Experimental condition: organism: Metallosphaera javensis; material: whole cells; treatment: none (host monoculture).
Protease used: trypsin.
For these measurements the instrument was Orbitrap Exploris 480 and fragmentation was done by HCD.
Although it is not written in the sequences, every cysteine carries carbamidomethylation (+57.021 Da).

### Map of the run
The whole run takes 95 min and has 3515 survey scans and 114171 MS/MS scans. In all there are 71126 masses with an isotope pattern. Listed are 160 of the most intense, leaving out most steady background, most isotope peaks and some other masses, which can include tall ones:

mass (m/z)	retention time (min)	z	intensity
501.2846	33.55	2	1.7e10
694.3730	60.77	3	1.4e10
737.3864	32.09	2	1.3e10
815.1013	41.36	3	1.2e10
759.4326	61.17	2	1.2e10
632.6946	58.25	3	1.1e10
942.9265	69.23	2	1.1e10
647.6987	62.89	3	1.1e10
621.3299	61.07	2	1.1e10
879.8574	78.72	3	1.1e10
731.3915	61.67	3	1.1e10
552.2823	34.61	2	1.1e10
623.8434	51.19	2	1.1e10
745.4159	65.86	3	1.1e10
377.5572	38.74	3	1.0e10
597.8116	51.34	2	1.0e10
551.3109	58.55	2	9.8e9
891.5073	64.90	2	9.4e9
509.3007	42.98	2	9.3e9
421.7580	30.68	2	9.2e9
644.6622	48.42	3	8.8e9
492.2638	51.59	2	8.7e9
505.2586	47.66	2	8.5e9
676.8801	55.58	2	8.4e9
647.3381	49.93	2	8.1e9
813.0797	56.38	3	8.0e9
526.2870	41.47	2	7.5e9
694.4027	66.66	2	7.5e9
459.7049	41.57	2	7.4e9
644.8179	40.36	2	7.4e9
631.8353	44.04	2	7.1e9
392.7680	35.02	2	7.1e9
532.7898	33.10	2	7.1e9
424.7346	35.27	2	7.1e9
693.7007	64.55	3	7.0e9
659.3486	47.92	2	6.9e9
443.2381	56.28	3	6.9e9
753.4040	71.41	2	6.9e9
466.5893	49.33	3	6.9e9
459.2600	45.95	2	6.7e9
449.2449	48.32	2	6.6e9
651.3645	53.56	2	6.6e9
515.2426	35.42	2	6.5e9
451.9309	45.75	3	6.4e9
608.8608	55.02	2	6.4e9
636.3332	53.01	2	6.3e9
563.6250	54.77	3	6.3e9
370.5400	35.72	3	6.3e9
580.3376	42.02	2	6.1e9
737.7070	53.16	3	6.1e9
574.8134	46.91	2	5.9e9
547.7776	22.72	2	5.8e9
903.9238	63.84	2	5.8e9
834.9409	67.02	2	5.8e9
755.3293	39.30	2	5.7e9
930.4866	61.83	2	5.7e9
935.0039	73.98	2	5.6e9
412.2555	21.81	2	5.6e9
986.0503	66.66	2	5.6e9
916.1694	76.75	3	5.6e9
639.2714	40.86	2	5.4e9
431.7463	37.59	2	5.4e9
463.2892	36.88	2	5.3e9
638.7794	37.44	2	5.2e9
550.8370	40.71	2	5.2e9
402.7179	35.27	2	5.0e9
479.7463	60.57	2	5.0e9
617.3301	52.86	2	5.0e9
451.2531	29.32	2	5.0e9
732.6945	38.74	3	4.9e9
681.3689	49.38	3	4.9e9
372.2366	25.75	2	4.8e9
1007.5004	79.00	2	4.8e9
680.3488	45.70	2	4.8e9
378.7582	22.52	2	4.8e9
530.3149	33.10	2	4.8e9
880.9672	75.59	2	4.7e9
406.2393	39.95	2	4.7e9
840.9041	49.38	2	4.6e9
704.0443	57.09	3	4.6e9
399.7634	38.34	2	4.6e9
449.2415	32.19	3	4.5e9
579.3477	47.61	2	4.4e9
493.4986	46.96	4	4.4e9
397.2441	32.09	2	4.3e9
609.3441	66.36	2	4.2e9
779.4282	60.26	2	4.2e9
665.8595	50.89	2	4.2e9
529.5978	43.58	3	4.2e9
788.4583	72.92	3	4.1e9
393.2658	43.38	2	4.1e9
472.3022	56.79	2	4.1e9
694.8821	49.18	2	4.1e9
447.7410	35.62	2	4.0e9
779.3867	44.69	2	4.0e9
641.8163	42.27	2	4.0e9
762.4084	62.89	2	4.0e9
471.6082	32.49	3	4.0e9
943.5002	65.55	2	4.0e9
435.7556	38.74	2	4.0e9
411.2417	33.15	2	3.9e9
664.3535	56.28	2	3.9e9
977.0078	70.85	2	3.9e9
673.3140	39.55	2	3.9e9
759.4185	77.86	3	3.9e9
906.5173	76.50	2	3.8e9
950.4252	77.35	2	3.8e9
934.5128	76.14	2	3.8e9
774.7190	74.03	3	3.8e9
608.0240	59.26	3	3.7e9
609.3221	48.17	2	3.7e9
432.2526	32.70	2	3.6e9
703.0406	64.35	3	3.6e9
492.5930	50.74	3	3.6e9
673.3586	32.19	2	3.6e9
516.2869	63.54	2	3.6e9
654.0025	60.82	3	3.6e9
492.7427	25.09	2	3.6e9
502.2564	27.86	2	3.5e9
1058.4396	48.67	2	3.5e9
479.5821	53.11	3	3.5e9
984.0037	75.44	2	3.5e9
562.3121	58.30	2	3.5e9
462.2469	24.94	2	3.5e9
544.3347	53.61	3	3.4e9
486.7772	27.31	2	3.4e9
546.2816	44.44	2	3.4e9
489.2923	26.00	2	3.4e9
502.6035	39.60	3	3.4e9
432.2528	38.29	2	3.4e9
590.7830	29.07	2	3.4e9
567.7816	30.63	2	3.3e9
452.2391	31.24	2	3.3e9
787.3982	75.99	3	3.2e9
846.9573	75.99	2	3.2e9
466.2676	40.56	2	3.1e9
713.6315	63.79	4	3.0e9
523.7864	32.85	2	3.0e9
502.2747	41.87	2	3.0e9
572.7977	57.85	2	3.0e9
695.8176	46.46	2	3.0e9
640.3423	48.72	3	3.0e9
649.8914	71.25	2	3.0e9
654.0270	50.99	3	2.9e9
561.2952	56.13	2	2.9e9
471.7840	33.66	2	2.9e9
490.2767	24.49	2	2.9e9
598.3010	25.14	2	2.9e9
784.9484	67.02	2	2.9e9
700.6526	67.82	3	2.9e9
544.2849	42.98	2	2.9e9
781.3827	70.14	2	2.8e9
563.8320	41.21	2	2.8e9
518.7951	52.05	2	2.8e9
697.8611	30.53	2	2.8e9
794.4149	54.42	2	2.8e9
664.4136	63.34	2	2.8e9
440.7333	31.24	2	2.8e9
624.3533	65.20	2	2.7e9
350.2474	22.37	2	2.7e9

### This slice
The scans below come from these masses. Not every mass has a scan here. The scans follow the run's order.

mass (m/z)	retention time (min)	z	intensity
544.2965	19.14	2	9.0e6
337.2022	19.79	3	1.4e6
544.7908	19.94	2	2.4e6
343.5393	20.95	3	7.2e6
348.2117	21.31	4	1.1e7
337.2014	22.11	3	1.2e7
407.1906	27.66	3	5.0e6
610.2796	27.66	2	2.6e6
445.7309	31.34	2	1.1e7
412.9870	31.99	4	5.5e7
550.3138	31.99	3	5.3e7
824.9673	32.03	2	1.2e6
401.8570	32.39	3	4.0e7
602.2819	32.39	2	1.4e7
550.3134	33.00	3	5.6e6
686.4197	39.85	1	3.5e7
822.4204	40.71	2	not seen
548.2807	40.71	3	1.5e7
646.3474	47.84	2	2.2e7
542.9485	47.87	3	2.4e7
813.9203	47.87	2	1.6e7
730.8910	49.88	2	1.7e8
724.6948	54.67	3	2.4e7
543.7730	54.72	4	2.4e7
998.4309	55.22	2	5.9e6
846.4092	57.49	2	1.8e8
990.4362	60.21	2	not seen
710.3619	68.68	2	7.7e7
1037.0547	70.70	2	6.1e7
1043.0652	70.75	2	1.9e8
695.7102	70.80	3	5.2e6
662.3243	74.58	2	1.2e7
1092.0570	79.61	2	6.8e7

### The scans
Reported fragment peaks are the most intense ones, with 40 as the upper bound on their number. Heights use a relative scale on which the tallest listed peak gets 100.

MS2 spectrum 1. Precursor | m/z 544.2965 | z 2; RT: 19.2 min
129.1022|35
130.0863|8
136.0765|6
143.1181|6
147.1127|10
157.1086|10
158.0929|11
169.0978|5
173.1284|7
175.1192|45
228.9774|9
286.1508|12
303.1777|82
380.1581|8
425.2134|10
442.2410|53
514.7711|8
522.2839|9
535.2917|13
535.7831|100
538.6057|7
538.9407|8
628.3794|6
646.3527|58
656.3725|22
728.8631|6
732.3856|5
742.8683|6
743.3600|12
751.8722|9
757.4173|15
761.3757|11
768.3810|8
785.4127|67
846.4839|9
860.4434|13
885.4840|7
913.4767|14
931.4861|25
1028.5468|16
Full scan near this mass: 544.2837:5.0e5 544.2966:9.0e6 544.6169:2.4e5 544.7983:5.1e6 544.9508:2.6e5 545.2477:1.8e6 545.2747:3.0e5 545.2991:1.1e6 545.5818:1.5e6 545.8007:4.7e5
Likeliest peptide: RAVDTLEQR - 0.99
Annotated peaks: 157.1086 [y1-H2O]; 158.0929 [y1-NH3]; 175.1192 [y1]; 286.1508 [y2-NH3]; 303.1777 [y2]; 425.2134 [b4-NH3]; 442.2410 [b4]; 535.2917 [precursor-H2O^2]; 535.7831 [precursor-NH3^2]; 628.3794 [a6]; 646.3527 [y5]; 656.3725 [b6]; 757.4173 [a7]; 761.3757 [y6]; 785.4127 [b7]; 860.4434 [y7]; 885.4840 [a8]; 913.4767 [b8]; 931.4861 [y8]

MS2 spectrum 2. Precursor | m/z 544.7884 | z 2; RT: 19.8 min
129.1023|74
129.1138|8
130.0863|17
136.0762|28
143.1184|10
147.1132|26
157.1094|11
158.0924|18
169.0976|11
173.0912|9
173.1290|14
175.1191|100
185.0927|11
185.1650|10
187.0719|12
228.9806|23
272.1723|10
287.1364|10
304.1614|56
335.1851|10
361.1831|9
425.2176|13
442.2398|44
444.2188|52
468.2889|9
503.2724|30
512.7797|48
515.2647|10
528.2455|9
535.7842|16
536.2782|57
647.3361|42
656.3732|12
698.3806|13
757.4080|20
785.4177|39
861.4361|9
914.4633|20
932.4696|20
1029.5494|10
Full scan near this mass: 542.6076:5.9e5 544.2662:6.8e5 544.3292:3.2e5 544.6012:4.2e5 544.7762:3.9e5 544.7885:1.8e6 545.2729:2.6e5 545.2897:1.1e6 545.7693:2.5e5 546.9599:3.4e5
Compared with scan 1, the neutral mass is about 0.98 Da heavier. Shared peaks include that scan's b4, b6, b7 and y1. Shifted by that mass: that scan's b8 to 914.4633, y2 to 304.1614, y5 to 647.3361, y7 to 861.4361, y8 to 932.4696.
Likeliest peptide: RAVDTLEQ(+0.98)R - 0.99
Annotated peaks: 129.1138 [a1]; 157.1094 [y1-H2O]; 158.0924 [y1-NH3]; 175.1191 [y1]; 287.1364 [y2-NH3]; 304.1614 [y2]; 425.2176 [b4-NH3]; 442.2398 [b4]; 535.7842 [precursor-H2O^2]; 536.2782 [precursor-NH3^2]; 647.3361 [y5]; 656.3732 [b6]; 785.4177 [b7]; 861.4361 [y7]; 914.4633 [b8]; 932.4696 [y8]

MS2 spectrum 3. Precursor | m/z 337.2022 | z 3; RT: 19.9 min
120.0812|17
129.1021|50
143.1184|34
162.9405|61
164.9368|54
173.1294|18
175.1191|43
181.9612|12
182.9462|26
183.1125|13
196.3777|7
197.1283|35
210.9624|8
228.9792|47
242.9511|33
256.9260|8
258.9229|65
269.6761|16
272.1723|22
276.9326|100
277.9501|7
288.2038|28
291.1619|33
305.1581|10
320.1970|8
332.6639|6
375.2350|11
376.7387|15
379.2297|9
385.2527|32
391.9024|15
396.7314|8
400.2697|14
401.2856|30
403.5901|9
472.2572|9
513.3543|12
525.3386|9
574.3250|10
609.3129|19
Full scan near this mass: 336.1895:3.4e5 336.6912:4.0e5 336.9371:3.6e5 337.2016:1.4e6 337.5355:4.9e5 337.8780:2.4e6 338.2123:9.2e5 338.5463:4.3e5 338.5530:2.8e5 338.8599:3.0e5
Likeliest peptide: SIRDHILR - 0.95
Annotated peaks: 173.1294 [a2]; 175.1191 [y1]; 183.1125 [b2-H2O]; 269.6761 [y4^2]; 288.2038 [y2]; 305.1581 [b5^2]; 396.7314 [y6-NH3^2]; 401.2856 [y3]; 472.2572 [b4]; 609.3129 [b5]

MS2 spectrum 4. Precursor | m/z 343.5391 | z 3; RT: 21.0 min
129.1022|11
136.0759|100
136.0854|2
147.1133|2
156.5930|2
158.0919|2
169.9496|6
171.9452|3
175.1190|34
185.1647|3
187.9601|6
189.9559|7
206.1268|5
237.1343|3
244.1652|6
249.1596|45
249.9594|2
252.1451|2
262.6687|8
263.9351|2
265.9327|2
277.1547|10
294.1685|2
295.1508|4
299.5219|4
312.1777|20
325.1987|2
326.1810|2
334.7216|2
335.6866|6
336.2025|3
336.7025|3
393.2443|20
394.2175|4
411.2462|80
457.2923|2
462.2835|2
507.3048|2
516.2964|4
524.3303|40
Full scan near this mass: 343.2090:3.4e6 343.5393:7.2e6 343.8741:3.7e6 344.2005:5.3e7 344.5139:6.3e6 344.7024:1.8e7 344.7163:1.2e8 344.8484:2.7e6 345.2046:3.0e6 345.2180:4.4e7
Likeliest peptide: DKLRPIMR - 0.90
Annotated peaks: 158.0919 [y1-NH3]; 175.1190 [y1]; 336.7025 [y5^2]; 393.2443 [y6^2]; 457.2923 [y7^2]; 516.2964 [y4]

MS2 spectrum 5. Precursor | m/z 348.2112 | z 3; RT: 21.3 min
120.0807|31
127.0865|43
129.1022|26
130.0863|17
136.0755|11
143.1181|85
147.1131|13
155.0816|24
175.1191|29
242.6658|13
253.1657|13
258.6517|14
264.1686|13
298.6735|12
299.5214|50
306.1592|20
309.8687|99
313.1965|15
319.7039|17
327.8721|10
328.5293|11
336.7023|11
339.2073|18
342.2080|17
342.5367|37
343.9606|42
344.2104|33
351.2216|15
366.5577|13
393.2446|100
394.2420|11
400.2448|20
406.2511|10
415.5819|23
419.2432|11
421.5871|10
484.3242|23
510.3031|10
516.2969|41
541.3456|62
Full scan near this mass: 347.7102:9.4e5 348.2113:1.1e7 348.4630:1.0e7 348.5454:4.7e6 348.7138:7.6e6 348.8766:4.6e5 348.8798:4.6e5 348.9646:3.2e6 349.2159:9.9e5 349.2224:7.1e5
Against scan 4, this peptide measures about 14.02 Da heavier. Shared peaks include scan 4's y1, y4, y5^2 and y6^2.
Likeliest peptide: DK(+14.02)LRPIMR - 0.55; else D(+14.02)KLRPIMR - 0.35
The peaks do not settle the modification site.
Annotated peaks (best match): 175.1191 [y1]; 258.6517 [y4^2]; 264.1686 [b4^2]; 306.1592 [y2]; 309.8687 [y7^3]; 336.7023 [y5^2]; 342.2080 [precursor-H2O^3]; 342.5367 [precursor-NH3^3]; 393.2446 [y6^2]; 419.2432 [y3]; 510.3031 [b4-NH3]; 516.2969 [y4]

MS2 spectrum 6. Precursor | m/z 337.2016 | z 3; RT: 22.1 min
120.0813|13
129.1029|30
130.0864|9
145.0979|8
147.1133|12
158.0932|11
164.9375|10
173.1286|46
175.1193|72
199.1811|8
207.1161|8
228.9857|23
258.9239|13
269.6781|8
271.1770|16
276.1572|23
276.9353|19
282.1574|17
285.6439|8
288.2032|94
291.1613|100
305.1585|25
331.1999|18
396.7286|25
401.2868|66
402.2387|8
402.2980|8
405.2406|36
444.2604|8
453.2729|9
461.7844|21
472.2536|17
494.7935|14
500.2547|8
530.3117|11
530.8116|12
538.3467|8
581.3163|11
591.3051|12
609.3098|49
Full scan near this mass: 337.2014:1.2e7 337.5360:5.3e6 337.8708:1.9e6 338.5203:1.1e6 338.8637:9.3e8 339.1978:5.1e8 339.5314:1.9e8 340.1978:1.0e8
Same precursor as scan 3, but 2 min later. Shared peaks include that scan's b4, b5, b5^2, y1, y2, y3 and y4^2.
Likeliest peptide: SIRDHILR - 0.99
Annotated peaks: 158.0932 [y1-NH3]; 173.1286 [a2]; 175.1193 [y1]; 269.6781 [y4^2]; 271.1770 [y2-NH3]; 288.2032 [y2]; 305.1585 [b5^2]; 331.1999 [precursor-H2O^3]; 396.7286 [y6-NH3^2]; 401.2868 [y3]; 405.2406 [y6^2]; 444.2604 [a4]; 453.2729 [y7-NH3^2]; 461.7844 [y7^2]; 472.2536 [b4]; 538.3467 [y4]; 581.3163 [a5]; 591.3051 [b5-H2O]; 609.3098 [b5]

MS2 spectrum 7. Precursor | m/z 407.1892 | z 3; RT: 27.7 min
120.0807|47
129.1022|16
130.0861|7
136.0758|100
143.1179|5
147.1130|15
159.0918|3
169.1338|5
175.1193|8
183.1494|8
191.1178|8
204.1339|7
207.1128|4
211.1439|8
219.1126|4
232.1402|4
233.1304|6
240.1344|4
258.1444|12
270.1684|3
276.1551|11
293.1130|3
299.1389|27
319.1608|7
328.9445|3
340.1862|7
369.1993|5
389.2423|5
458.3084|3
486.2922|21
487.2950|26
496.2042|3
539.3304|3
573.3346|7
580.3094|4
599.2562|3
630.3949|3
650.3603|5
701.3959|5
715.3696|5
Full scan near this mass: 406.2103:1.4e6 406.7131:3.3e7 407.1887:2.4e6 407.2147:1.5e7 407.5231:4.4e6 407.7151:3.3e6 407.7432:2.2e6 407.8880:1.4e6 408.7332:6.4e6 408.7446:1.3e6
Likeliest peptide: M(+15.99)LVNFDDHGR - 0.90
Annotated peaks: 120.0807 [immonium F]; 175.1193 [y1]; 232.1402 [y2]; 233.1304 [a2]; 369.1993 [y3]; 599.2562 [y5]

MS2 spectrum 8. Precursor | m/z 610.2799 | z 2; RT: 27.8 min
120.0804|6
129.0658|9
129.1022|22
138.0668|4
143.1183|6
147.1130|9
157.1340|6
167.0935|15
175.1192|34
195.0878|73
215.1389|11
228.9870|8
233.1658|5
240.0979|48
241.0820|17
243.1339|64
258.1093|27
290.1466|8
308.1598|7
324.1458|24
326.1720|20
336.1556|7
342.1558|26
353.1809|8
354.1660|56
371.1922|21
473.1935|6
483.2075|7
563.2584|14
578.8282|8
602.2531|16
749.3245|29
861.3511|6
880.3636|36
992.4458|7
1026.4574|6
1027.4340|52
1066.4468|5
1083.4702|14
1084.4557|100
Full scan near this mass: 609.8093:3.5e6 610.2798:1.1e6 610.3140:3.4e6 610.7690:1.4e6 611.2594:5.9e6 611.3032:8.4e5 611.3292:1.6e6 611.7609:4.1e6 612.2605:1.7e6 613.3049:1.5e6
Likeliest peptide: M(+15.99)LVNFDDHGR - 0.60
Annotated peaks: 120.0804 [immonium F]; 175.1192 [y1]; 1027.4340 [b9-H2O]

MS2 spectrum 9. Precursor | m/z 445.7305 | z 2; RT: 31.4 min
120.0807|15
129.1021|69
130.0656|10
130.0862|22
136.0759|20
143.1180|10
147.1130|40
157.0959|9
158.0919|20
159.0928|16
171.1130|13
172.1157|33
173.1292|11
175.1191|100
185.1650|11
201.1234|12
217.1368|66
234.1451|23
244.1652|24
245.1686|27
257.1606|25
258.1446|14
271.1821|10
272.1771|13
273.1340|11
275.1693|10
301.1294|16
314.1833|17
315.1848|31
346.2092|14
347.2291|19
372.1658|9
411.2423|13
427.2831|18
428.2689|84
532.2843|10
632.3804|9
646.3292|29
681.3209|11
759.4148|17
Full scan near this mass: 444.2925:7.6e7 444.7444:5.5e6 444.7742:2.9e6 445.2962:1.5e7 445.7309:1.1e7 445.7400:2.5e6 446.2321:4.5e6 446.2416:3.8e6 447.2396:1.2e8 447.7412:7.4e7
Likeliest peptide: MLNWAQK - 0.99
Annotated peaks: 129.1021 [y1-H2O]; 130.0862 [y1-NH3]; 147.1130 [y1]; 159.0928 [immonium W]; 217.1368 [a2]; 257.1606 [y2-H2O]; 258.1446 [y2-NH3]; 275.1693 [y2]; 346.2092 [y3]; 372.1658 [int NWA]; 532.2843 [y4]; 646.3292 [y5]; 759.4148 [y6]

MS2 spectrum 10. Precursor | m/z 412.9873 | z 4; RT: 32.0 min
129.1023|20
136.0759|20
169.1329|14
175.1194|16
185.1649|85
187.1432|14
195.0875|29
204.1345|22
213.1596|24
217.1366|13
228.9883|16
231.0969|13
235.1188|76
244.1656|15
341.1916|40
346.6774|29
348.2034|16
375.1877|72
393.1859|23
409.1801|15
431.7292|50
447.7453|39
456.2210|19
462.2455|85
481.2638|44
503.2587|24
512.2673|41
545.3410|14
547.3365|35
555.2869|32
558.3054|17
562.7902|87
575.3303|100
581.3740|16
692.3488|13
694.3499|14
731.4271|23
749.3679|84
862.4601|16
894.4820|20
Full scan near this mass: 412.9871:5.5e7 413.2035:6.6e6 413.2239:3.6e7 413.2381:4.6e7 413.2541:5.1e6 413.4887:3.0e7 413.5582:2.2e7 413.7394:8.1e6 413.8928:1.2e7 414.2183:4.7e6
Likeliest peptide: PHLNLIVIGHVDHGK - 0.99
Annotated peaks: 129.1023 [y1-H2O]; 185.1649 [int IV-CO]; 195.0875 [int GH]; 204.1345 [y2]; 213.1596 [int IV]; 235.1188 [b2]; 341.1916 [y3]; 346.6774 [y6^2]; 348.2034 [b3]; 375.1877 [y7^2]; 409.1801 [int GHVD]; 431.7292 [y8^2]; 456.2210 [y4]; 462.2455 [b4]; 481.2638 [y9^2]; 547.3365 [a5]; 555.2869 [y5]; 558.3054 [b5-NH3]; 575.3303 [b5]; 692.3488 [y6]; 749.3679 [y7]; 862.4601 [y8]

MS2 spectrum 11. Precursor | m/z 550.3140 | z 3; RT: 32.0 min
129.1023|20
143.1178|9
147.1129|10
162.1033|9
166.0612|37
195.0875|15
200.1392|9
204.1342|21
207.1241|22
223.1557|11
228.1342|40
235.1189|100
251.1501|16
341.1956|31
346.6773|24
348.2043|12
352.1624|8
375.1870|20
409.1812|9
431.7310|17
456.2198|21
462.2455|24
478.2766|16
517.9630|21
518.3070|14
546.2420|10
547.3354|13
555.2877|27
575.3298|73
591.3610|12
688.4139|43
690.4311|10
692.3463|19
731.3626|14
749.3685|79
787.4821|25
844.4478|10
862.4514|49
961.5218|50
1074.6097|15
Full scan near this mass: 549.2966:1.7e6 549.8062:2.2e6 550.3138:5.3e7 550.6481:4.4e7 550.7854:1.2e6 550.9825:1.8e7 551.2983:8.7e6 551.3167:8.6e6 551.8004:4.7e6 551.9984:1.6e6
The same neutral mass as scan 10, at another charge and at about the same time. Recurring here: that scan's y4, y5, y6, y6^2, y7, y7^2, y8 and y8^2.
Likeliest peptide: PHLNLIVIGHVDHGK - 0.99
Annotated peaks: 129.1023 [y1-H2O]; 147.1129 [y1]; 195.0875 [int GH]; 200.1392 [int LN-CO]; 204.1342 [y2]; 207.1241 [a2]; 223.1557 [int HL-CO]; 228.1342 [int LN]; 235.1189 [b2]; 251.1501 [int HL]; 341.1956 [y3]; 346.6773 [y6^2]; 348.2043 [b3]; 352.1624 [int HVD]; 375.1870 [y7^2]; 409.1812 [int GHVD]; 431.7310 [y8^2]; 456.2198 [y4]; 462.2455 [b4]; 478.2766 [int HLNL]; 517.9630 [y14^3]; 547.3354 [a5]; 555.2877 [y5]; 575.3298 [b5]; 688.4139 [b6]; 692.3463 [y6]; 731.3626 [y7-H2O]; 749.3685 [y7]; 787.4821 [b7]; 844.4478 [y8-H2O]; 862.4514 [y8]; 961.5218 [y9]; 1074.6097 [y10]

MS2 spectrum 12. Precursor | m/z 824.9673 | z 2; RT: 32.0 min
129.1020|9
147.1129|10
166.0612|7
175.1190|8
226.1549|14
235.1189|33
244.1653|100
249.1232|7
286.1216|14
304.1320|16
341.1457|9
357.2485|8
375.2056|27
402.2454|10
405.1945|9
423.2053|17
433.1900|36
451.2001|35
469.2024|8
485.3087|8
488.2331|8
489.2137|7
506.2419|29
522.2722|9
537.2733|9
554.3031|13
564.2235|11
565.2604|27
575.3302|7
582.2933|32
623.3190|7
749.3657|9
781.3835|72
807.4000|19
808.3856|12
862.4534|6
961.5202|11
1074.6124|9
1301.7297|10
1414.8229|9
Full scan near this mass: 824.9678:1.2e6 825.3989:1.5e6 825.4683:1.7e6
Same neutral mass as scan 10, in a different charge state and at about the same time. Recurring here: scan 10's b2, b5, y7 and y8.
Likeliest peptide: PHLNLIVIGHVDHGK - 0.99
Annotated peaks: 129.1020 [y1-H2O]; 147.1129 [y1]; 235.1189 [b2]; 537.2733 [y5-H2O]; 575.3302 [b5]; 749.3657 [y7]; 862.4534 [y8]; 961.5202 [y9]; 1074.6124 [y10]; 1301.7297 [y12]; 1414.8229 [y13]

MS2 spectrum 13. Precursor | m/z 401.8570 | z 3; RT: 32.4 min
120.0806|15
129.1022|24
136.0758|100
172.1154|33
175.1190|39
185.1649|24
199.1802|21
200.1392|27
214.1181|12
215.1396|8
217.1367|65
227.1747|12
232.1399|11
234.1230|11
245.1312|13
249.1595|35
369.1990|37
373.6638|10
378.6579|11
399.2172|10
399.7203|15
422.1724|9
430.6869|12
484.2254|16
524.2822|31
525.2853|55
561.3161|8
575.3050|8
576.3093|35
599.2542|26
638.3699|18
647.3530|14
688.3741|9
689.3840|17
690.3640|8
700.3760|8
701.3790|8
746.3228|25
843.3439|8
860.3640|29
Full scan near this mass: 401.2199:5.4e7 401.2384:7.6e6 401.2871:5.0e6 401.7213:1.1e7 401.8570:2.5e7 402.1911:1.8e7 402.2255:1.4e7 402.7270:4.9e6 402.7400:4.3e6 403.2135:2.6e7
Compared with scan 7, this peptide measures about 16.00 Da lighter. Recurring here: that scan's y1, y2, y3 and y5.
Likeliest peptide: MLVNFDDHGR - 0.99
Annotated peaks: 120.0806 [immonium F]; 175.1190 [y1]; 217.1367 [a2]; 232.1399 [y2]; 245.1312 [b2]; 369.1990 [y3]; 373.6638 [y6^2]; 422.1724 [y7-NH3^2]; 430.6869 [y7^2]; 484.2254 [y4]; 599.2542 [y5]; 746.3228 [y6]; 843.3439 [y7-NH3]; 860.3640 [y7]

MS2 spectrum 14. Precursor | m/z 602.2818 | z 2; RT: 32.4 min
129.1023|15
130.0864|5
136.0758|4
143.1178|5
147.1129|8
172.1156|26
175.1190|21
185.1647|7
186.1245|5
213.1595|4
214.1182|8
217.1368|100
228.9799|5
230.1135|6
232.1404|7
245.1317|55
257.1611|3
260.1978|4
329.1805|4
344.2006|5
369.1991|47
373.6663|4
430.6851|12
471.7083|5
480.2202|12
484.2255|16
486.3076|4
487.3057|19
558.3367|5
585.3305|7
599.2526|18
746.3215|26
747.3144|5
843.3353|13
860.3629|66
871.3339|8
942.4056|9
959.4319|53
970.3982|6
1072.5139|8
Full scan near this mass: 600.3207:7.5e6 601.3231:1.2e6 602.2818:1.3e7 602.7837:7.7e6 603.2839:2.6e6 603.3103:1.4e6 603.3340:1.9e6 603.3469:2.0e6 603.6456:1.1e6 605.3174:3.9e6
Same neutral mass as scan 13, at another charge and at about the same time. Recurring here: scan 13's y2, y3, y4, y5, y6, y6^2, y7 and y7^2.
Likeliest peptide: MLVNFDDHGR - 0.99
Annotated peaks: 175.1190 [y1]; 185.1647 [int LV-CO]; 186.1245 [int VN-CO]; 213.1595 [int LV]; 214.1182 [int VN]; 217.1368 [a2]; 232.1404 [y2]; 245.1317 [b2]; 344.2006 [b3]; 369.1991 [y3]; 373.6663 [y6^2]; 430.6851 [y7^2]; 471.7083 [y8-NH3^2]; 480.2202 [y8^2]; 484.2255 [y4]; 599.2526 [y5]; 746.3215 [y6]; 843.3353 [y7-NH3]; 860.3629 [y7]; 942.4056 [y8-NH3]; 959.4319 [y8]; 1072.5139 [y9]

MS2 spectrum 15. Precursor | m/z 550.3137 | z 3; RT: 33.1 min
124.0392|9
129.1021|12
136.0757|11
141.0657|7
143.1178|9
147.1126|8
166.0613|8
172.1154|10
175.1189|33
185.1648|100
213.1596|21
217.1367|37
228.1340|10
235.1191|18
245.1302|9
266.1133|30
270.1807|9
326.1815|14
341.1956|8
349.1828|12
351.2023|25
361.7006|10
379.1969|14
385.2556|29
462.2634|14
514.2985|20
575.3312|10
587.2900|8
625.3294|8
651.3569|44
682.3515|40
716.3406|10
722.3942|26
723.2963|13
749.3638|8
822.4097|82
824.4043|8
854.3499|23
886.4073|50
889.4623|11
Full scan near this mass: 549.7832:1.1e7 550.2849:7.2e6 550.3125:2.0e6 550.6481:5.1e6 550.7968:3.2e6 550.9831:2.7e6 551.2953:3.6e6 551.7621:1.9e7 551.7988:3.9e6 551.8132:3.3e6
Same neutral mass as scan 12, at another charge. Recurring here: that scan's b2, b5, y1 and y7.
Likeliest peptide: PHLNLIVIGHVDHGK - 0.60
Annotated peaks: 129.1021 [y1-H2O]; 147.1126 [y1]; 235.1191 [b2]; 341.1956 [y3]; 575.3312 [b5]; 651.3569 [y12^2]; 749.3638 [y7]

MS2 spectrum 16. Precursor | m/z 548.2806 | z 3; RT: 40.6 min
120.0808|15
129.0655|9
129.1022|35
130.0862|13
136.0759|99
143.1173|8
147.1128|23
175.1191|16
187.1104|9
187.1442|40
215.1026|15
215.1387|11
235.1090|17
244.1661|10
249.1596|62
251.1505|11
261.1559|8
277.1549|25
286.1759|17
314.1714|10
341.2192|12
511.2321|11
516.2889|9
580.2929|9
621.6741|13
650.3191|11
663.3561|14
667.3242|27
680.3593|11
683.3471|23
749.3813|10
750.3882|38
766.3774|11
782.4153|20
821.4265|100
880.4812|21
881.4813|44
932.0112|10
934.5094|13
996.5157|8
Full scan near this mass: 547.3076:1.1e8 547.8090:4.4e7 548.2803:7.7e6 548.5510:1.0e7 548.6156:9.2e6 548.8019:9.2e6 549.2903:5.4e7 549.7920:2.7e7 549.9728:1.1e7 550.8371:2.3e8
Likeliest peptide: HLEMVGVQVEM(+15.99)INK - 0.90
Annotated peaks: 129.1022 [y1-H2O]; 130.0862 [y1-NH3]; 147.1128 [y1]; 251.1505 [b2]; 261.1559 [y2]; 511.2321 [b4]; 650.3191 [y5]; 667.3242 [b6]; 749.3813 [y6]

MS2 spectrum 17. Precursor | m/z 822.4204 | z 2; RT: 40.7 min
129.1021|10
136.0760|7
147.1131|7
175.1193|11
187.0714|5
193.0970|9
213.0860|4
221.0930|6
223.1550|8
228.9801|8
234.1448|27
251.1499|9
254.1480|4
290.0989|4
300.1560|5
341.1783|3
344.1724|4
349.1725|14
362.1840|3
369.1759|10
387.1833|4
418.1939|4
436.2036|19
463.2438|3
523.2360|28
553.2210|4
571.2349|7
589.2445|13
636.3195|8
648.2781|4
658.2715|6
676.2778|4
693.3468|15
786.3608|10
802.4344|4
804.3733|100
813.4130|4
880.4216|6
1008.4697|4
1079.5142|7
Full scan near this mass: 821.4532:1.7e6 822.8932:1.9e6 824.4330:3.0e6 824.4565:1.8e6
Likeliest peptide: HLEM(+15.99)VGVQVEMINK with an M+1 precursor - 0.25; else HLEMVGVQVEM(+15.99)INK with an M+1 precursor - 0.10
The peaks do not settle the modification site.
Annotated peaks (best match): 129.1021 [y1-H2O]; 147.1131 [y1]; 223.1550 [a2]; 251.1499 [b2]; 362.1840 [b3-H2O]; 813.4130 [precursor-NH3^2]

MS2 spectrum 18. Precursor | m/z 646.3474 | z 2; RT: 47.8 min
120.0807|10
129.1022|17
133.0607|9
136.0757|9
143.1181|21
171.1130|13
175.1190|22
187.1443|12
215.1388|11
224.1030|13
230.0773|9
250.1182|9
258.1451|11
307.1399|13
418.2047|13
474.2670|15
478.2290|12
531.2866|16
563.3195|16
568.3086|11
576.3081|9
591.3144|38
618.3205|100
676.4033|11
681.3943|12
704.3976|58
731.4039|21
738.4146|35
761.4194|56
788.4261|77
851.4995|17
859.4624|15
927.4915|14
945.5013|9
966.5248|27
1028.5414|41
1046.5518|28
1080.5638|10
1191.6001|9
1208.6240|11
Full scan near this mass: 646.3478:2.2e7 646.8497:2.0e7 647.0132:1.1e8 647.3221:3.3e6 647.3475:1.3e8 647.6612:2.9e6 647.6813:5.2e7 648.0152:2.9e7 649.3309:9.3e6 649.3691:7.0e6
Likeliest peptide: K(+14.02)DGYIIGPSTIGG - 0.55; else KD(+14.02)GYIIGPSTIGG - 0.30
The peaks do not settle the modification site.
Annotated peaks (best match): 133.0607 [y2]; 136.0757 [immonium Y]; 258.1451 [b2]; 478.2290 [b4]; 563.3195 [a5]; 591.3144 [b5]; 676.4033 [a6]; 704.3976 [b6]; 761.4194 [b7]; 927.4915 [b9-H2O]; 945.5013 [b9]; 1028.5414 [b10-H2O]; 1046.5518 [b10]

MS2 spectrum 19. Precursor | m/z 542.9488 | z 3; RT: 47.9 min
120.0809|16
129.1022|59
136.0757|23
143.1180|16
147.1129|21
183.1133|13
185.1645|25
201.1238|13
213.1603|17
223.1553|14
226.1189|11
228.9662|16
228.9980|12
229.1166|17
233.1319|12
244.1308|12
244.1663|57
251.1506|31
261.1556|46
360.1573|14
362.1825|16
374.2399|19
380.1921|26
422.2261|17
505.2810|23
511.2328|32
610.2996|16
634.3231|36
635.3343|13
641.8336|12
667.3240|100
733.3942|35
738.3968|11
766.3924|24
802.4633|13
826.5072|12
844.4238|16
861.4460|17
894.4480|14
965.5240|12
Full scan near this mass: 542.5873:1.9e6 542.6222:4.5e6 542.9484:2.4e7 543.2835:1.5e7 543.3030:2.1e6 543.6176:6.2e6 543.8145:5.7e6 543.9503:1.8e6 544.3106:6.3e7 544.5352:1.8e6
Relative to scan 16, the neutral mass is about 16.00 Da lighter. Recurring here: scan 16's b2, b4, b6, y1 and y2. Moved by the same mass: that scan's y5 to 634.3231, y6 to 733.3942.
Likeliest peptide: HLEMVGVQVEMINK - 0.99
Annotated peaks: 129.1022 [y1-H2O]; 147.1129 [y1]; 201.1238 [int VE-CO]; 223.1553 [a2]; 229.1166 [int VE]; 244.1308 [y2-NH3]; 251.1506 [b2]; 261.1556 [y2]; 360.1573 [int EMV]; 362.1825 [b3-H2O]; 374.2399 [y3]; 380.1921 [b3]; 422.2261 [y7-H2O^2]; 505.2810 [y4]; 511.2328 [b4]; 610.2996 [b5]; 634.3231 [y5]; 667.3240 [b6]; 733.3942 [y6]; 738.3968 [a7]; 766.3924 [b7]; 844.4238 [y7-NH3]; 861.4460 [y7]; 894.4480 [b8]

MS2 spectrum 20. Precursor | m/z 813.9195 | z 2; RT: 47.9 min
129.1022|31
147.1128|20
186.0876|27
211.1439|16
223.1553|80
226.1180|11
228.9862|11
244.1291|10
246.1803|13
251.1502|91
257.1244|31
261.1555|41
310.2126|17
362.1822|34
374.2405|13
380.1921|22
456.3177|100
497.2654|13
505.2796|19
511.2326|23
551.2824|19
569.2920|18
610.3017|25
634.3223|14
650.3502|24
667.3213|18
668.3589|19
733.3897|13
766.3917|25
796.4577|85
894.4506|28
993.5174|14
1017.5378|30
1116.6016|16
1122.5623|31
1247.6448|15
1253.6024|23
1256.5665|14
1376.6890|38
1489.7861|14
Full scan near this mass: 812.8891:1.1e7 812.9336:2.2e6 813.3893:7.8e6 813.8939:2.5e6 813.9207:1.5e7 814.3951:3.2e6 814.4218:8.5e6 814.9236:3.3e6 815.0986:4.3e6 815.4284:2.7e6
Same neutral mass as scan 19, in a different charge state and at about the same time. Shared peaks include scan 19's b7, b8, y1, y2, y3, y4, y5 and y6.
Likeliest peptide: HLEMVGVQVEMINK - 0.99
Annotated peaks: 129.1022 [y1-H2O]; 147.1128 [y1]; 223.1553 [a2]; 244.1291 [y2-NH3]; 251.1502 [b2]; 261.1555 [y2]; 362.1822 [b3-H2O]; 374.2405 [y3]; 380.1921 [b3]; 497.2654 [b9^2]; 505.2796 [y4]; 511.2326 [b4]; 610.3017 [b5]; 634.3223 [y5]; 667.3213 [b6]; 733.3897 [y6]; 766.3917 [b7]; 894.4506 [b8]; 993.5174 [b9]; 1017.5378 [y9]; 1116.6016 [y10]; 1122.5623 [b10]; 1247.6448 [y11]; 1253.6024 [b11]; 1376.6890 [y12]; 1489.7861 [y13]

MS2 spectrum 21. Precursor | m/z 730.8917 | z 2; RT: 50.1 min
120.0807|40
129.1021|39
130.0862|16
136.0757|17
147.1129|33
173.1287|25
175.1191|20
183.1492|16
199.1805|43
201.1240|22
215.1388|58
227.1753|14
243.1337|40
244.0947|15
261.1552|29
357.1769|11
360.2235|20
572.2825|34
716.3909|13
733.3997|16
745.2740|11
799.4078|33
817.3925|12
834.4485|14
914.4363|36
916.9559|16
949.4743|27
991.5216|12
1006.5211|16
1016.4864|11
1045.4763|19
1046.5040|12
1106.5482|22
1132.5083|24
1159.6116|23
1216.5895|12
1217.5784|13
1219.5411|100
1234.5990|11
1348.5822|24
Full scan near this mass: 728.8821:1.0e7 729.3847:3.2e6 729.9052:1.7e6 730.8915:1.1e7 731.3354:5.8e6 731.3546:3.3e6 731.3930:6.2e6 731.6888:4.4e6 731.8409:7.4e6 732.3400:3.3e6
Likeliest peptide: not identified

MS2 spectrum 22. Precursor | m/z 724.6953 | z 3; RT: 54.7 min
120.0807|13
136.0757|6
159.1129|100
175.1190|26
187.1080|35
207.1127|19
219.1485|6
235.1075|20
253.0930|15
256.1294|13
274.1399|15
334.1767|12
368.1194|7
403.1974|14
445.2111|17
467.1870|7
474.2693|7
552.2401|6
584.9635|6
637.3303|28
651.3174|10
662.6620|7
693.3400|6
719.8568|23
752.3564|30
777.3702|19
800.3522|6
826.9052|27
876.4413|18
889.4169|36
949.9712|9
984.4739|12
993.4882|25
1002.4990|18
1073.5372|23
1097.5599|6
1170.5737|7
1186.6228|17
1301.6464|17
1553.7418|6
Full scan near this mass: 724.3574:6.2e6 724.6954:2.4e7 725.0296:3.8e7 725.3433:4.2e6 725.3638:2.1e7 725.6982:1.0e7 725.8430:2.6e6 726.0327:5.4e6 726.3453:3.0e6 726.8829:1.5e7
Likeliest peptide: SVSFVVDHDLAIHDYIADR - 0.99
Annotated peaks: 120.0807 [immonium F]; 136.0757 [immonium Y]; 159.1129 [a2]; 175.1190 [y1]; 187.1080 [b2]; 207.1127 [int SF-CO]; 235.1075 [int SF]; 253.0930 [int DH]; 256.1294 [b3-H2O]; 274.1399 [b3]; 334.1767 [int VSF]; 368.1194 [int DHD]; 403.1974 [b4-H2O]; 445.2111 [y7^2]; 467.1870 [int VDHD]; 474.2693 [y4]; 637.3303 [y5]; 662.6620 [y17^3]; 719.8568 [y12^2]; 752.3564 [y6]; 777.3702 [y13^2]; 826.9052 [y14^2]; 876.4413 [y15^2]; 889.4169 [y7]; 949.9712 [y16^2]; 993.4882 [y17^2]; 1002.4990 [y8]; 1073.5372 [y9]; 1170.5737 [b11]; 1186.6228 [y10]; 1301.6464 [y11]; 1553.7418 [y13]

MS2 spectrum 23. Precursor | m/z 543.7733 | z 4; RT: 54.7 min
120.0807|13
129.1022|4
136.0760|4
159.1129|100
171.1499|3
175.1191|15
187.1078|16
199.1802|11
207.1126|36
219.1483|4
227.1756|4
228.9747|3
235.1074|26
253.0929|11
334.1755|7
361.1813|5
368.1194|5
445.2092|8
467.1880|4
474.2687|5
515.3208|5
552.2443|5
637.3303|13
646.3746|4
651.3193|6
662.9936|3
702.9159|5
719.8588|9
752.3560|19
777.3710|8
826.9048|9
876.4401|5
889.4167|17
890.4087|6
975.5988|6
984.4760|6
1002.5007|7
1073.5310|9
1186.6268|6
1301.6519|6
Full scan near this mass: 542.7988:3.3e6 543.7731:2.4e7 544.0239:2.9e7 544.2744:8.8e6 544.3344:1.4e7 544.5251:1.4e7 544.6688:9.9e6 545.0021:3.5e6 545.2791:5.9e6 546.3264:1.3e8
The same neutral mass as scan 22, in a different charge state and at about the same time. The peaks in common include that scan's y8, y9, y10, y11, y12^2, y13^2, y14^2 and y15^2.
Likeliest peptide: SVSFVVDHDLAIHDYIADR - 0.99
Annotated peaks: 120.0807 [immonium F]; 136.0760 [immonium Y]; 159.1129 [a2]; 175.1191 [y1]; 187.1078 [b2]; 207.1126 [int SF-CO]; 235.1074 [int SF]; 253.0929 [int DH]; 334.1755 [int VSF]; 361.1813 [y3]; 368.1194 [int DHD]; 445.2092 [y7^2]; 467.1880 [int VDHD]; 474.2687 [y4]; 637.3303 [y5]; 719.8588 [y12^2]; 752.3560 [y6]; 777.3710 [y13^2]; 826.9048 [y14^2]; 876.4401 [y15^2]; 889.4167 [y7]; 1002.5007 [y8]; 1073.5310 [y9]; 1186.6268 [y10]; 1301.6519 [y11]

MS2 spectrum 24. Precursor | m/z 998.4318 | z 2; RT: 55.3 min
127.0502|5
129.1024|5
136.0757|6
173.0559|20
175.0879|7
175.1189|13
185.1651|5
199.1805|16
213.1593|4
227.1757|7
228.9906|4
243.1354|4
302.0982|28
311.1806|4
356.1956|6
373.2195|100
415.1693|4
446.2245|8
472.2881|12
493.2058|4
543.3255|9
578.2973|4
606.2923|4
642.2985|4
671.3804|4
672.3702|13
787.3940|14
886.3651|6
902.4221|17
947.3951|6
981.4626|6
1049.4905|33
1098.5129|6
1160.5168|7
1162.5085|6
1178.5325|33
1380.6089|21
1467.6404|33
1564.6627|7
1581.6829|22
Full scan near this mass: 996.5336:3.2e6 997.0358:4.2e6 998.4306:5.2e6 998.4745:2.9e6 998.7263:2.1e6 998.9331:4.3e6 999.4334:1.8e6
Likeliest peptide: GDELNSW(+15.99)EFDDEAVPTR - 0.90
Annotated peaks: 173.0559 [b2]; 175.1189 [y1]; 243.1354 [int EL]; 302.0982 [b3]; 356.1956 [y3-NH3]; 373.2195 [y3]; 472.2881 [y4]; 543.3255 [y5]; 672.3702 [y6]; 787.3940 [y7]; 902.4221 [y8]; 1049.4905 [y9]; 1160.5168 [y10-H2O]; 1178.5325 [y10]; 1380.6089 [y11]; 1467.6404 [y12]; 1564.6627 [y13-NH3]; 1581.6829 [y13]

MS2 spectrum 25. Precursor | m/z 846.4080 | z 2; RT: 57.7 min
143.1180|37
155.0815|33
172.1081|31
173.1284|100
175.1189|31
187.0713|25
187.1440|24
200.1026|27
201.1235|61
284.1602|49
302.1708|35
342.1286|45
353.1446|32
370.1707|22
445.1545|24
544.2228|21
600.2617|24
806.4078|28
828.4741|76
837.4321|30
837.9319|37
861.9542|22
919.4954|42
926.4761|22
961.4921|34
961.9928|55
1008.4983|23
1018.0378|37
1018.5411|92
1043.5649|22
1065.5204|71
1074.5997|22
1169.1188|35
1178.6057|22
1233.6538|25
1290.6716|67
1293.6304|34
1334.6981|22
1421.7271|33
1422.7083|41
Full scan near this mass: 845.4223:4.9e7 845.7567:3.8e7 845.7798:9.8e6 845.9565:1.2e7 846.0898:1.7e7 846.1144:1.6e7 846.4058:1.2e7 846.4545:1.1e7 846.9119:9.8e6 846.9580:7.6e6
Likeliest peptide: ATPEDLGYAELVEER - 0.90
Annotated peaks: 155.0815 [b2-H2O]; 175.1189 [y1]; 1008.4983 [y8]; 1065.5204 [y9]; 1178.6057 [y10]; 1293.6304 [y11]

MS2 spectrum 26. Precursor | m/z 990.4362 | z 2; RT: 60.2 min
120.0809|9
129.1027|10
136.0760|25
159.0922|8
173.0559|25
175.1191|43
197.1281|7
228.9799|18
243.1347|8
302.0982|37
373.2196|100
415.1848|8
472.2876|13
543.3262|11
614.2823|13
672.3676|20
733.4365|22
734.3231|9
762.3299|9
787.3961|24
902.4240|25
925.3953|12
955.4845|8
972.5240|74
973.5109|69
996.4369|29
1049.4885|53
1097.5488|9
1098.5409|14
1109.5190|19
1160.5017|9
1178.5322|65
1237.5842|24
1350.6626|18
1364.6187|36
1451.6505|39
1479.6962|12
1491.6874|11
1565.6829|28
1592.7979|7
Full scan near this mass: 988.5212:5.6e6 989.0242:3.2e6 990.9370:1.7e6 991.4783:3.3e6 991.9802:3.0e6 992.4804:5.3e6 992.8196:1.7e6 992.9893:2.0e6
Relative to scan 24, the neutral mass is about 15.99 Da lighter. The peaks in common include that scan's y3, y4, y5, y6, y7, y8, y9 and y10. Moved by the same mass: scan 24's y11 to 1364.6187, y12 to 1451.6505, y13 to 1565.6829.
Likeliest peptide: GDELNSWEFDDEAVPTR - 0.99
Annotated peaks: 120.0809 [immonium F]; 159.0922 [immonium W]; 173.0559 [b2]; 175.1191 [y1]; 197.1281 [int VP]; 243.1347 [int EL]; 302.0982 [b3]; 373.2196 [y3]; 415.1848 [b4]; 472.2876 [y4]; 543.3262 [y5]; 672.3676 [y6]; 787.3961 [y7]; 902.4240 [y8]; 1049.4885 [y9]; 1178.5322 [y10]; 1364.6187 [y11]; 1451.6505 [y12]; 1565.6829 [y13]

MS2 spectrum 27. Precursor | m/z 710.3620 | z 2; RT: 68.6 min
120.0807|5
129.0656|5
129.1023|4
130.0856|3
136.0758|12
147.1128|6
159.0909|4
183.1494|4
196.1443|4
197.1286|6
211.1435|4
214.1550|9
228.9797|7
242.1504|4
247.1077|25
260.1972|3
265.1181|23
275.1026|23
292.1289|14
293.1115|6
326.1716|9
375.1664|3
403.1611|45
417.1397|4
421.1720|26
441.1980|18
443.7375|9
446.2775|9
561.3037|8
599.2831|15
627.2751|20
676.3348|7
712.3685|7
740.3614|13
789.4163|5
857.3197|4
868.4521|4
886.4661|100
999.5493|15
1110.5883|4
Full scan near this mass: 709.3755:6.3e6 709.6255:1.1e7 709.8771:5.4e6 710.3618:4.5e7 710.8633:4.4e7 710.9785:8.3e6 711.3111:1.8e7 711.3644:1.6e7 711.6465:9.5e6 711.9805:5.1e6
Likeliest peptide: EYQIPLDDWIK - 0.99
Annotated peaks: 129.1023 [y1-H2O]; 130.0856 [y1-NH3]; 136.0758 [immonium Y]; 147.1128 [y1]; 159.0909 [immonium W]; 183.1494 [int IP-CO]; 211.1435 [int IP]; 214.1550 [int QI-CO]; 242.1504 [int QI]; 260.1972 [y2]; 265.1181 [a2]; 275.1026 [b2-H2O]; 292.1289 [int YQ]; 293.1115 [b2]; 326.1716 [int PLD]; 403.1611 [b3-H2O]; 417.1397 [int DDW]; 421.1720 [b3]; 441.1980 [int PLDD]; 443.7375 [y7^2]; 446.2775 [y3]; 561.3037 [y4]; 627.2751 [int PLDDW]; 676.3348 [y5]; 740.3614 [int PLDDWI]; 789.4163 [y6]; 868.4521 [y7-H2O]; 886.4661 [y7]; 999.5493 [y8]; 1110.5883 [y9-NH3]

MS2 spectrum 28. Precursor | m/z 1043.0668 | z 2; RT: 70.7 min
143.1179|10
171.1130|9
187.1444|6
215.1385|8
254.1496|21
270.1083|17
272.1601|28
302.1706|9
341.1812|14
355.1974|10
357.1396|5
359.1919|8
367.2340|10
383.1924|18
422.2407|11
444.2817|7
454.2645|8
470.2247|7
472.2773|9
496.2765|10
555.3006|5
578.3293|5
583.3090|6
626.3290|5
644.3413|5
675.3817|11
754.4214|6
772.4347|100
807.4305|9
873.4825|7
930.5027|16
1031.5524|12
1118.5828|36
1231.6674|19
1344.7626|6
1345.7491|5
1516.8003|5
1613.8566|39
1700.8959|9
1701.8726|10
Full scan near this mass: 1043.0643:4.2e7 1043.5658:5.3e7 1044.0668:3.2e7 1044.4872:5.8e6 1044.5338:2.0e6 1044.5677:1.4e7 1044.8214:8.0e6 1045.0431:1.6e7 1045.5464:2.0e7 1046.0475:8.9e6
Likeliest peptide: GITLSPGDIISTGTPPGVGFAK - 0.99
Annotated peaks: 143.1179 [a2]; 171.1130 [b2]; 187.1444 [int IT-CO]; 215.1385 [int IT]; 254.1496 [b3-H2O]; 270.1083 [int PGD]; 272.1601 [b3]; 302.1706 [int TLS]; 355.1974 [int LSPG]; 357.1396 [int SPGD]; 359.1919 [int ISTG]; 367.2340 [b4-H2O]; 383.1924 [int PGDI]; 422.2407 [y4]; 444.2817 [a5]; 454.2645 [b5-H2O]; 472.2773 [b5]; 496.2765 [int PGDII]; 578.3293 [y6]; 583.3090 [int PGDIIS]; 675.3817 [y7]; 772.4347 [y8]; 807.4305 [y17^2]; 873.4825 [y9]; 930.5027 [y10]; 1031.5524 [y11]; 1118.5828 [y12]; 1231.6674 [y13]; 1344.7626 [y14]; 1516.8003 [y16]; 1613.8566 [y17]; 1700.8959 [y18]

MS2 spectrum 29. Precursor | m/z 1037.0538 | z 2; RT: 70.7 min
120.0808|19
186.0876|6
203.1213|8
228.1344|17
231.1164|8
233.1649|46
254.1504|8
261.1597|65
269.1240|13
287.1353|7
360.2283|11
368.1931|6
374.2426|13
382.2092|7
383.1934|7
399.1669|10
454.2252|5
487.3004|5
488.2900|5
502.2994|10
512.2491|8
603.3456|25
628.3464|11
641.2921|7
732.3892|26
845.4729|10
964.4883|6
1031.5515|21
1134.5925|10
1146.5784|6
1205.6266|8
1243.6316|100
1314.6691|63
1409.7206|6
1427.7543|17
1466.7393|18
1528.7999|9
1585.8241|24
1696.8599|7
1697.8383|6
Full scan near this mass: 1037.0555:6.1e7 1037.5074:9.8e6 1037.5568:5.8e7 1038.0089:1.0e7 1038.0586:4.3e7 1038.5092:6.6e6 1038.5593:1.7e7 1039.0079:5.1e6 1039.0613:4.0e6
Likeliest peptide: FLVQGTIAPDWIETQGGIK - 0.99
Annotated peaks: 120.0808 [immonium F]; 186.0876 [int QG]; 228.1344 [int VQ]; 233.1649 [a2]; 261.1597 [b2]; 269.1240 [int QGT-H2O]; 287.1353 [int QGT]; 360.2283 [b3]; 374.2426 [y4]; 399.1669 [int PDW]; 488.2900 [b4]; 502.2994 [y5]; 512.2491 [int PDWI]; 603.3456 [y6]; 628.3464 [b6-H2O]; 641.2921 [int PDWIE]; 732.3892 [y7]; 845.4729 [y8]; 1031.5515 [y9]; 1146.5784 [y10]; 1243.6316 [y11]; 1314.6691 [y12]; 1427.7543 [y13]; 1528.7999 [y14]; 1585.8241 [y15]; 1696.8599 [y16-NH3]
Likely also present: MVYDVGGFAGIQAYDLAQR, 2+, precursor 1037.51. Ions: 231.1164 [b2]; 487.3004 [y4]; 964.4883 [y8]; 1134.5925 [y10]; 1205.6266 [y11]; 1409.7206 [y13]; 1466.7393 [y14]

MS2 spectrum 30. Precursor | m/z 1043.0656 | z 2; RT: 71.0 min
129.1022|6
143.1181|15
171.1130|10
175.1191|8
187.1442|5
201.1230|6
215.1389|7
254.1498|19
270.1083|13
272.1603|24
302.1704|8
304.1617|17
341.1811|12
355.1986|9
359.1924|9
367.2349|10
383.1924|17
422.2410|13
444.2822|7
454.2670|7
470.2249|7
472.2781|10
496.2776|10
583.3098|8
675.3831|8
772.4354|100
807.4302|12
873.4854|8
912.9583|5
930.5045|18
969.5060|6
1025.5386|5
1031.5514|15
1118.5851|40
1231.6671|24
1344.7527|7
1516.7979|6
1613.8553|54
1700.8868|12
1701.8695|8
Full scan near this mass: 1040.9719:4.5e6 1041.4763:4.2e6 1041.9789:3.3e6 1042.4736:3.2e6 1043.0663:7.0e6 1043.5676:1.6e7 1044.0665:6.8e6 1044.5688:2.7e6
The same precursor as scan 28 and at about the same time. Shared peaks include that scan's y11, y12, y13, y14, y16, y17, y17^2 and y18.
Likeliest peptide: GITLSPGDIISTGTPPGVGFAK - 0.99
Annotated peaks: 129.1022 [y1-H2O]; 143.1181 [a2]; 171.1130 [b2]; 187.1442 [int IT-CO]; 201.1230 [y2-NH3]; 215.1389 [int IT]; 254.1498 [b3-H2O]; 270.1083 [int PGD]; 272.1603 [b3]; 302.1704 [int TLS]; 355.1986 [int LSPG]; 359.1924 [int ISTG]; 367.2349 [b4-H2O]; 383.1924 [int PGDI]; 422.2410 [y4]; 444.2822 [a5]; 454.2670 [b5-H2O]; 472.2781 [b5]; 496.2776 [int PGDII]; 583.3098 [int PGDIIS]; 675.3831 [y7]; 772.4354 [y8]; 807.4302 [y17^2]; 873.4854 [y9]; 930.5045 [y10]; 1031.5514 [y11]; 1118.5851 [y12]; 1231.6671 [y13]; 1344.7527 [y14]; 1516.7979 [y16]; 1613.8553 [y17]; 1700.8868 [y18]

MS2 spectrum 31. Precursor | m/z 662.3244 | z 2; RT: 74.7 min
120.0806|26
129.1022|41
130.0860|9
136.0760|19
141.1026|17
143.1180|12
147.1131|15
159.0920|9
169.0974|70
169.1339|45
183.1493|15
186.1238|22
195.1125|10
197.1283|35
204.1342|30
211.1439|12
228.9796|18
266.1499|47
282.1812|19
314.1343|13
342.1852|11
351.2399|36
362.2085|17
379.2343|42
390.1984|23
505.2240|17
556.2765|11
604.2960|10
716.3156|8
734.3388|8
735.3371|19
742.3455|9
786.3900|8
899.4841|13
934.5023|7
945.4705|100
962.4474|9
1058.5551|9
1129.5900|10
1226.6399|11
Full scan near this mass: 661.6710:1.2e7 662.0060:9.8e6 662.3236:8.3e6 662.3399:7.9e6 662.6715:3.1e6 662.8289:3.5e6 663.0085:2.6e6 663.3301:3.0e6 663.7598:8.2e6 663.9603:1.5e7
Likeliest peptide: DLKEDDFVPVF - 0.60
Annotated peaks: 120.0806 [immonium F]; 362.2085 [y3]; 716.3156 [b6]; 962.4474 [b8]

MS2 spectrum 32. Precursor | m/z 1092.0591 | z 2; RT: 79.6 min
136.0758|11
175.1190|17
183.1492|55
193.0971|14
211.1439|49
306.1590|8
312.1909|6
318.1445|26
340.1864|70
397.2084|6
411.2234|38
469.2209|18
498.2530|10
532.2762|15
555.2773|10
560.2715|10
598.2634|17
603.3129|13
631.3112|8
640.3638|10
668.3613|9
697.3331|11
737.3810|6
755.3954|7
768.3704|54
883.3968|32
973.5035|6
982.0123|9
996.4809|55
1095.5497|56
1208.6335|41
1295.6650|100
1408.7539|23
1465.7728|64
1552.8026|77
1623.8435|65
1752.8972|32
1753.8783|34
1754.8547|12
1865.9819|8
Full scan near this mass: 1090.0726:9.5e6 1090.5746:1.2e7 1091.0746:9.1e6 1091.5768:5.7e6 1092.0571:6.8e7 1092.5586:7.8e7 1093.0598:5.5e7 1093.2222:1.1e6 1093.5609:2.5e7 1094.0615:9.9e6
Likeliest peptide: GYPLEASGLSLVLDAVEYMR - 0.99
Annotated peaks: 136.0758 [immonium Y]; 175.1190 [y1]; 183.1492 [int PL-CO]; 193.0971 [a2]; 211.1439 [int PL]; 306.1590 [y2]; 318.1445 [b3]; 340.1864 [int PLE]; 411.2234 [int PLEA]; 469.2209 [y3]; 498.2530 [int PLEAS]; 532.2762 [a5]; 555.2773 [int PLEASG]; 560.2715 [b5]; 598.2634 [y4]; 603.3129 [a6]; 631.3112 [b6]; 697.3331 [y5]; 768.3704 [y6]; 883.3968 [y7]; 973.5035 [y18-NH3^2]; 982.0123 [y18^2]; 996.4809 [y8]; 1095.5497 [y9]; 1208.6335 [y10]; 1295.6650 [y11]; 1408.7539 [y12]; 1465.7728 [y13]; 1552.8026 [y14]; 1623.8435 [y15]; 1752.8972 [y16]; 1865.9819 [y17]

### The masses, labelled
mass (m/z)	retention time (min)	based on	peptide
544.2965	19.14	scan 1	RAVDTLEQR
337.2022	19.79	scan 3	SIRDHILR
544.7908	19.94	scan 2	RAVDTLEQ(+0.98)R
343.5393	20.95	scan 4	DKLRPIMR
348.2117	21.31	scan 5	DK(+14.02)LRPIMR (site uncertain)
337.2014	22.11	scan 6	SIRDHILR
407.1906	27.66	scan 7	M(+15.99)LVNFDDHGR
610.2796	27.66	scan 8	M(+15.99)LVNFDDHGR (uncertain)
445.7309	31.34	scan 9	MLNWAQK
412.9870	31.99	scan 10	PHLNLIVIGHVDHGK
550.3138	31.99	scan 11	PHLNLIVIGHVDHGK
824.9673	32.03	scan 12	PHLNLIVIGHVDHGK
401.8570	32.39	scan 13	MLVNFDDHGR
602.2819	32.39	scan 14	MLVNFDDHGR
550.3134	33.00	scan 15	PHLNLIVIGHVDHGK (uncertain)
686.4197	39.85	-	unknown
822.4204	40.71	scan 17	HLEM(+15.99)VGVQVEMINK with an M+1 precursor (only a guess)
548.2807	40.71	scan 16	HLEMVGVQVEM(+15.99)INK
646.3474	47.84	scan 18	K(+14.02)DGYIIGPSTIGG (site uncertain)
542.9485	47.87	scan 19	HLEMVGVQVEMINK
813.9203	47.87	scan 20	HLEMVGVQVEMINK
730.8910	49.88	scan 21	unknown
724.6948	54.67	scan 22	SVSFVVDHDLAIHDYIADR
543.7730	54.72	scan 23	SVSFVVDHDLAIHDYIADR
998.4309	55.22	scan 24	GDELNSW(+15.99)EFDDEAVPTR
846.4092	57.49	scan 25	ATPEDLGYAELVEER
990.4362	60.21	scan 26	GDELNSWEFDDEAVPTR
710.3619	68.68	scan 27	EYQIPLDDWIK
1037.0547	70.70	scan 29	FLVQGTIAPDWIETQGGIK
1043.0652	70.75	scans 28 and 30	GITLSPGDIISTGTPPGVGFAK
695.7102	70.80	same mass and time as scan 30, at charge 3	GITLSPGDIISTGTPPGVGFAK
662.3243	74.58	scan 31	DLKEDDFVPVF (uncertain)
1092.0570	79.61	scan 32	GYPLEASGLSLVLDAVEYMR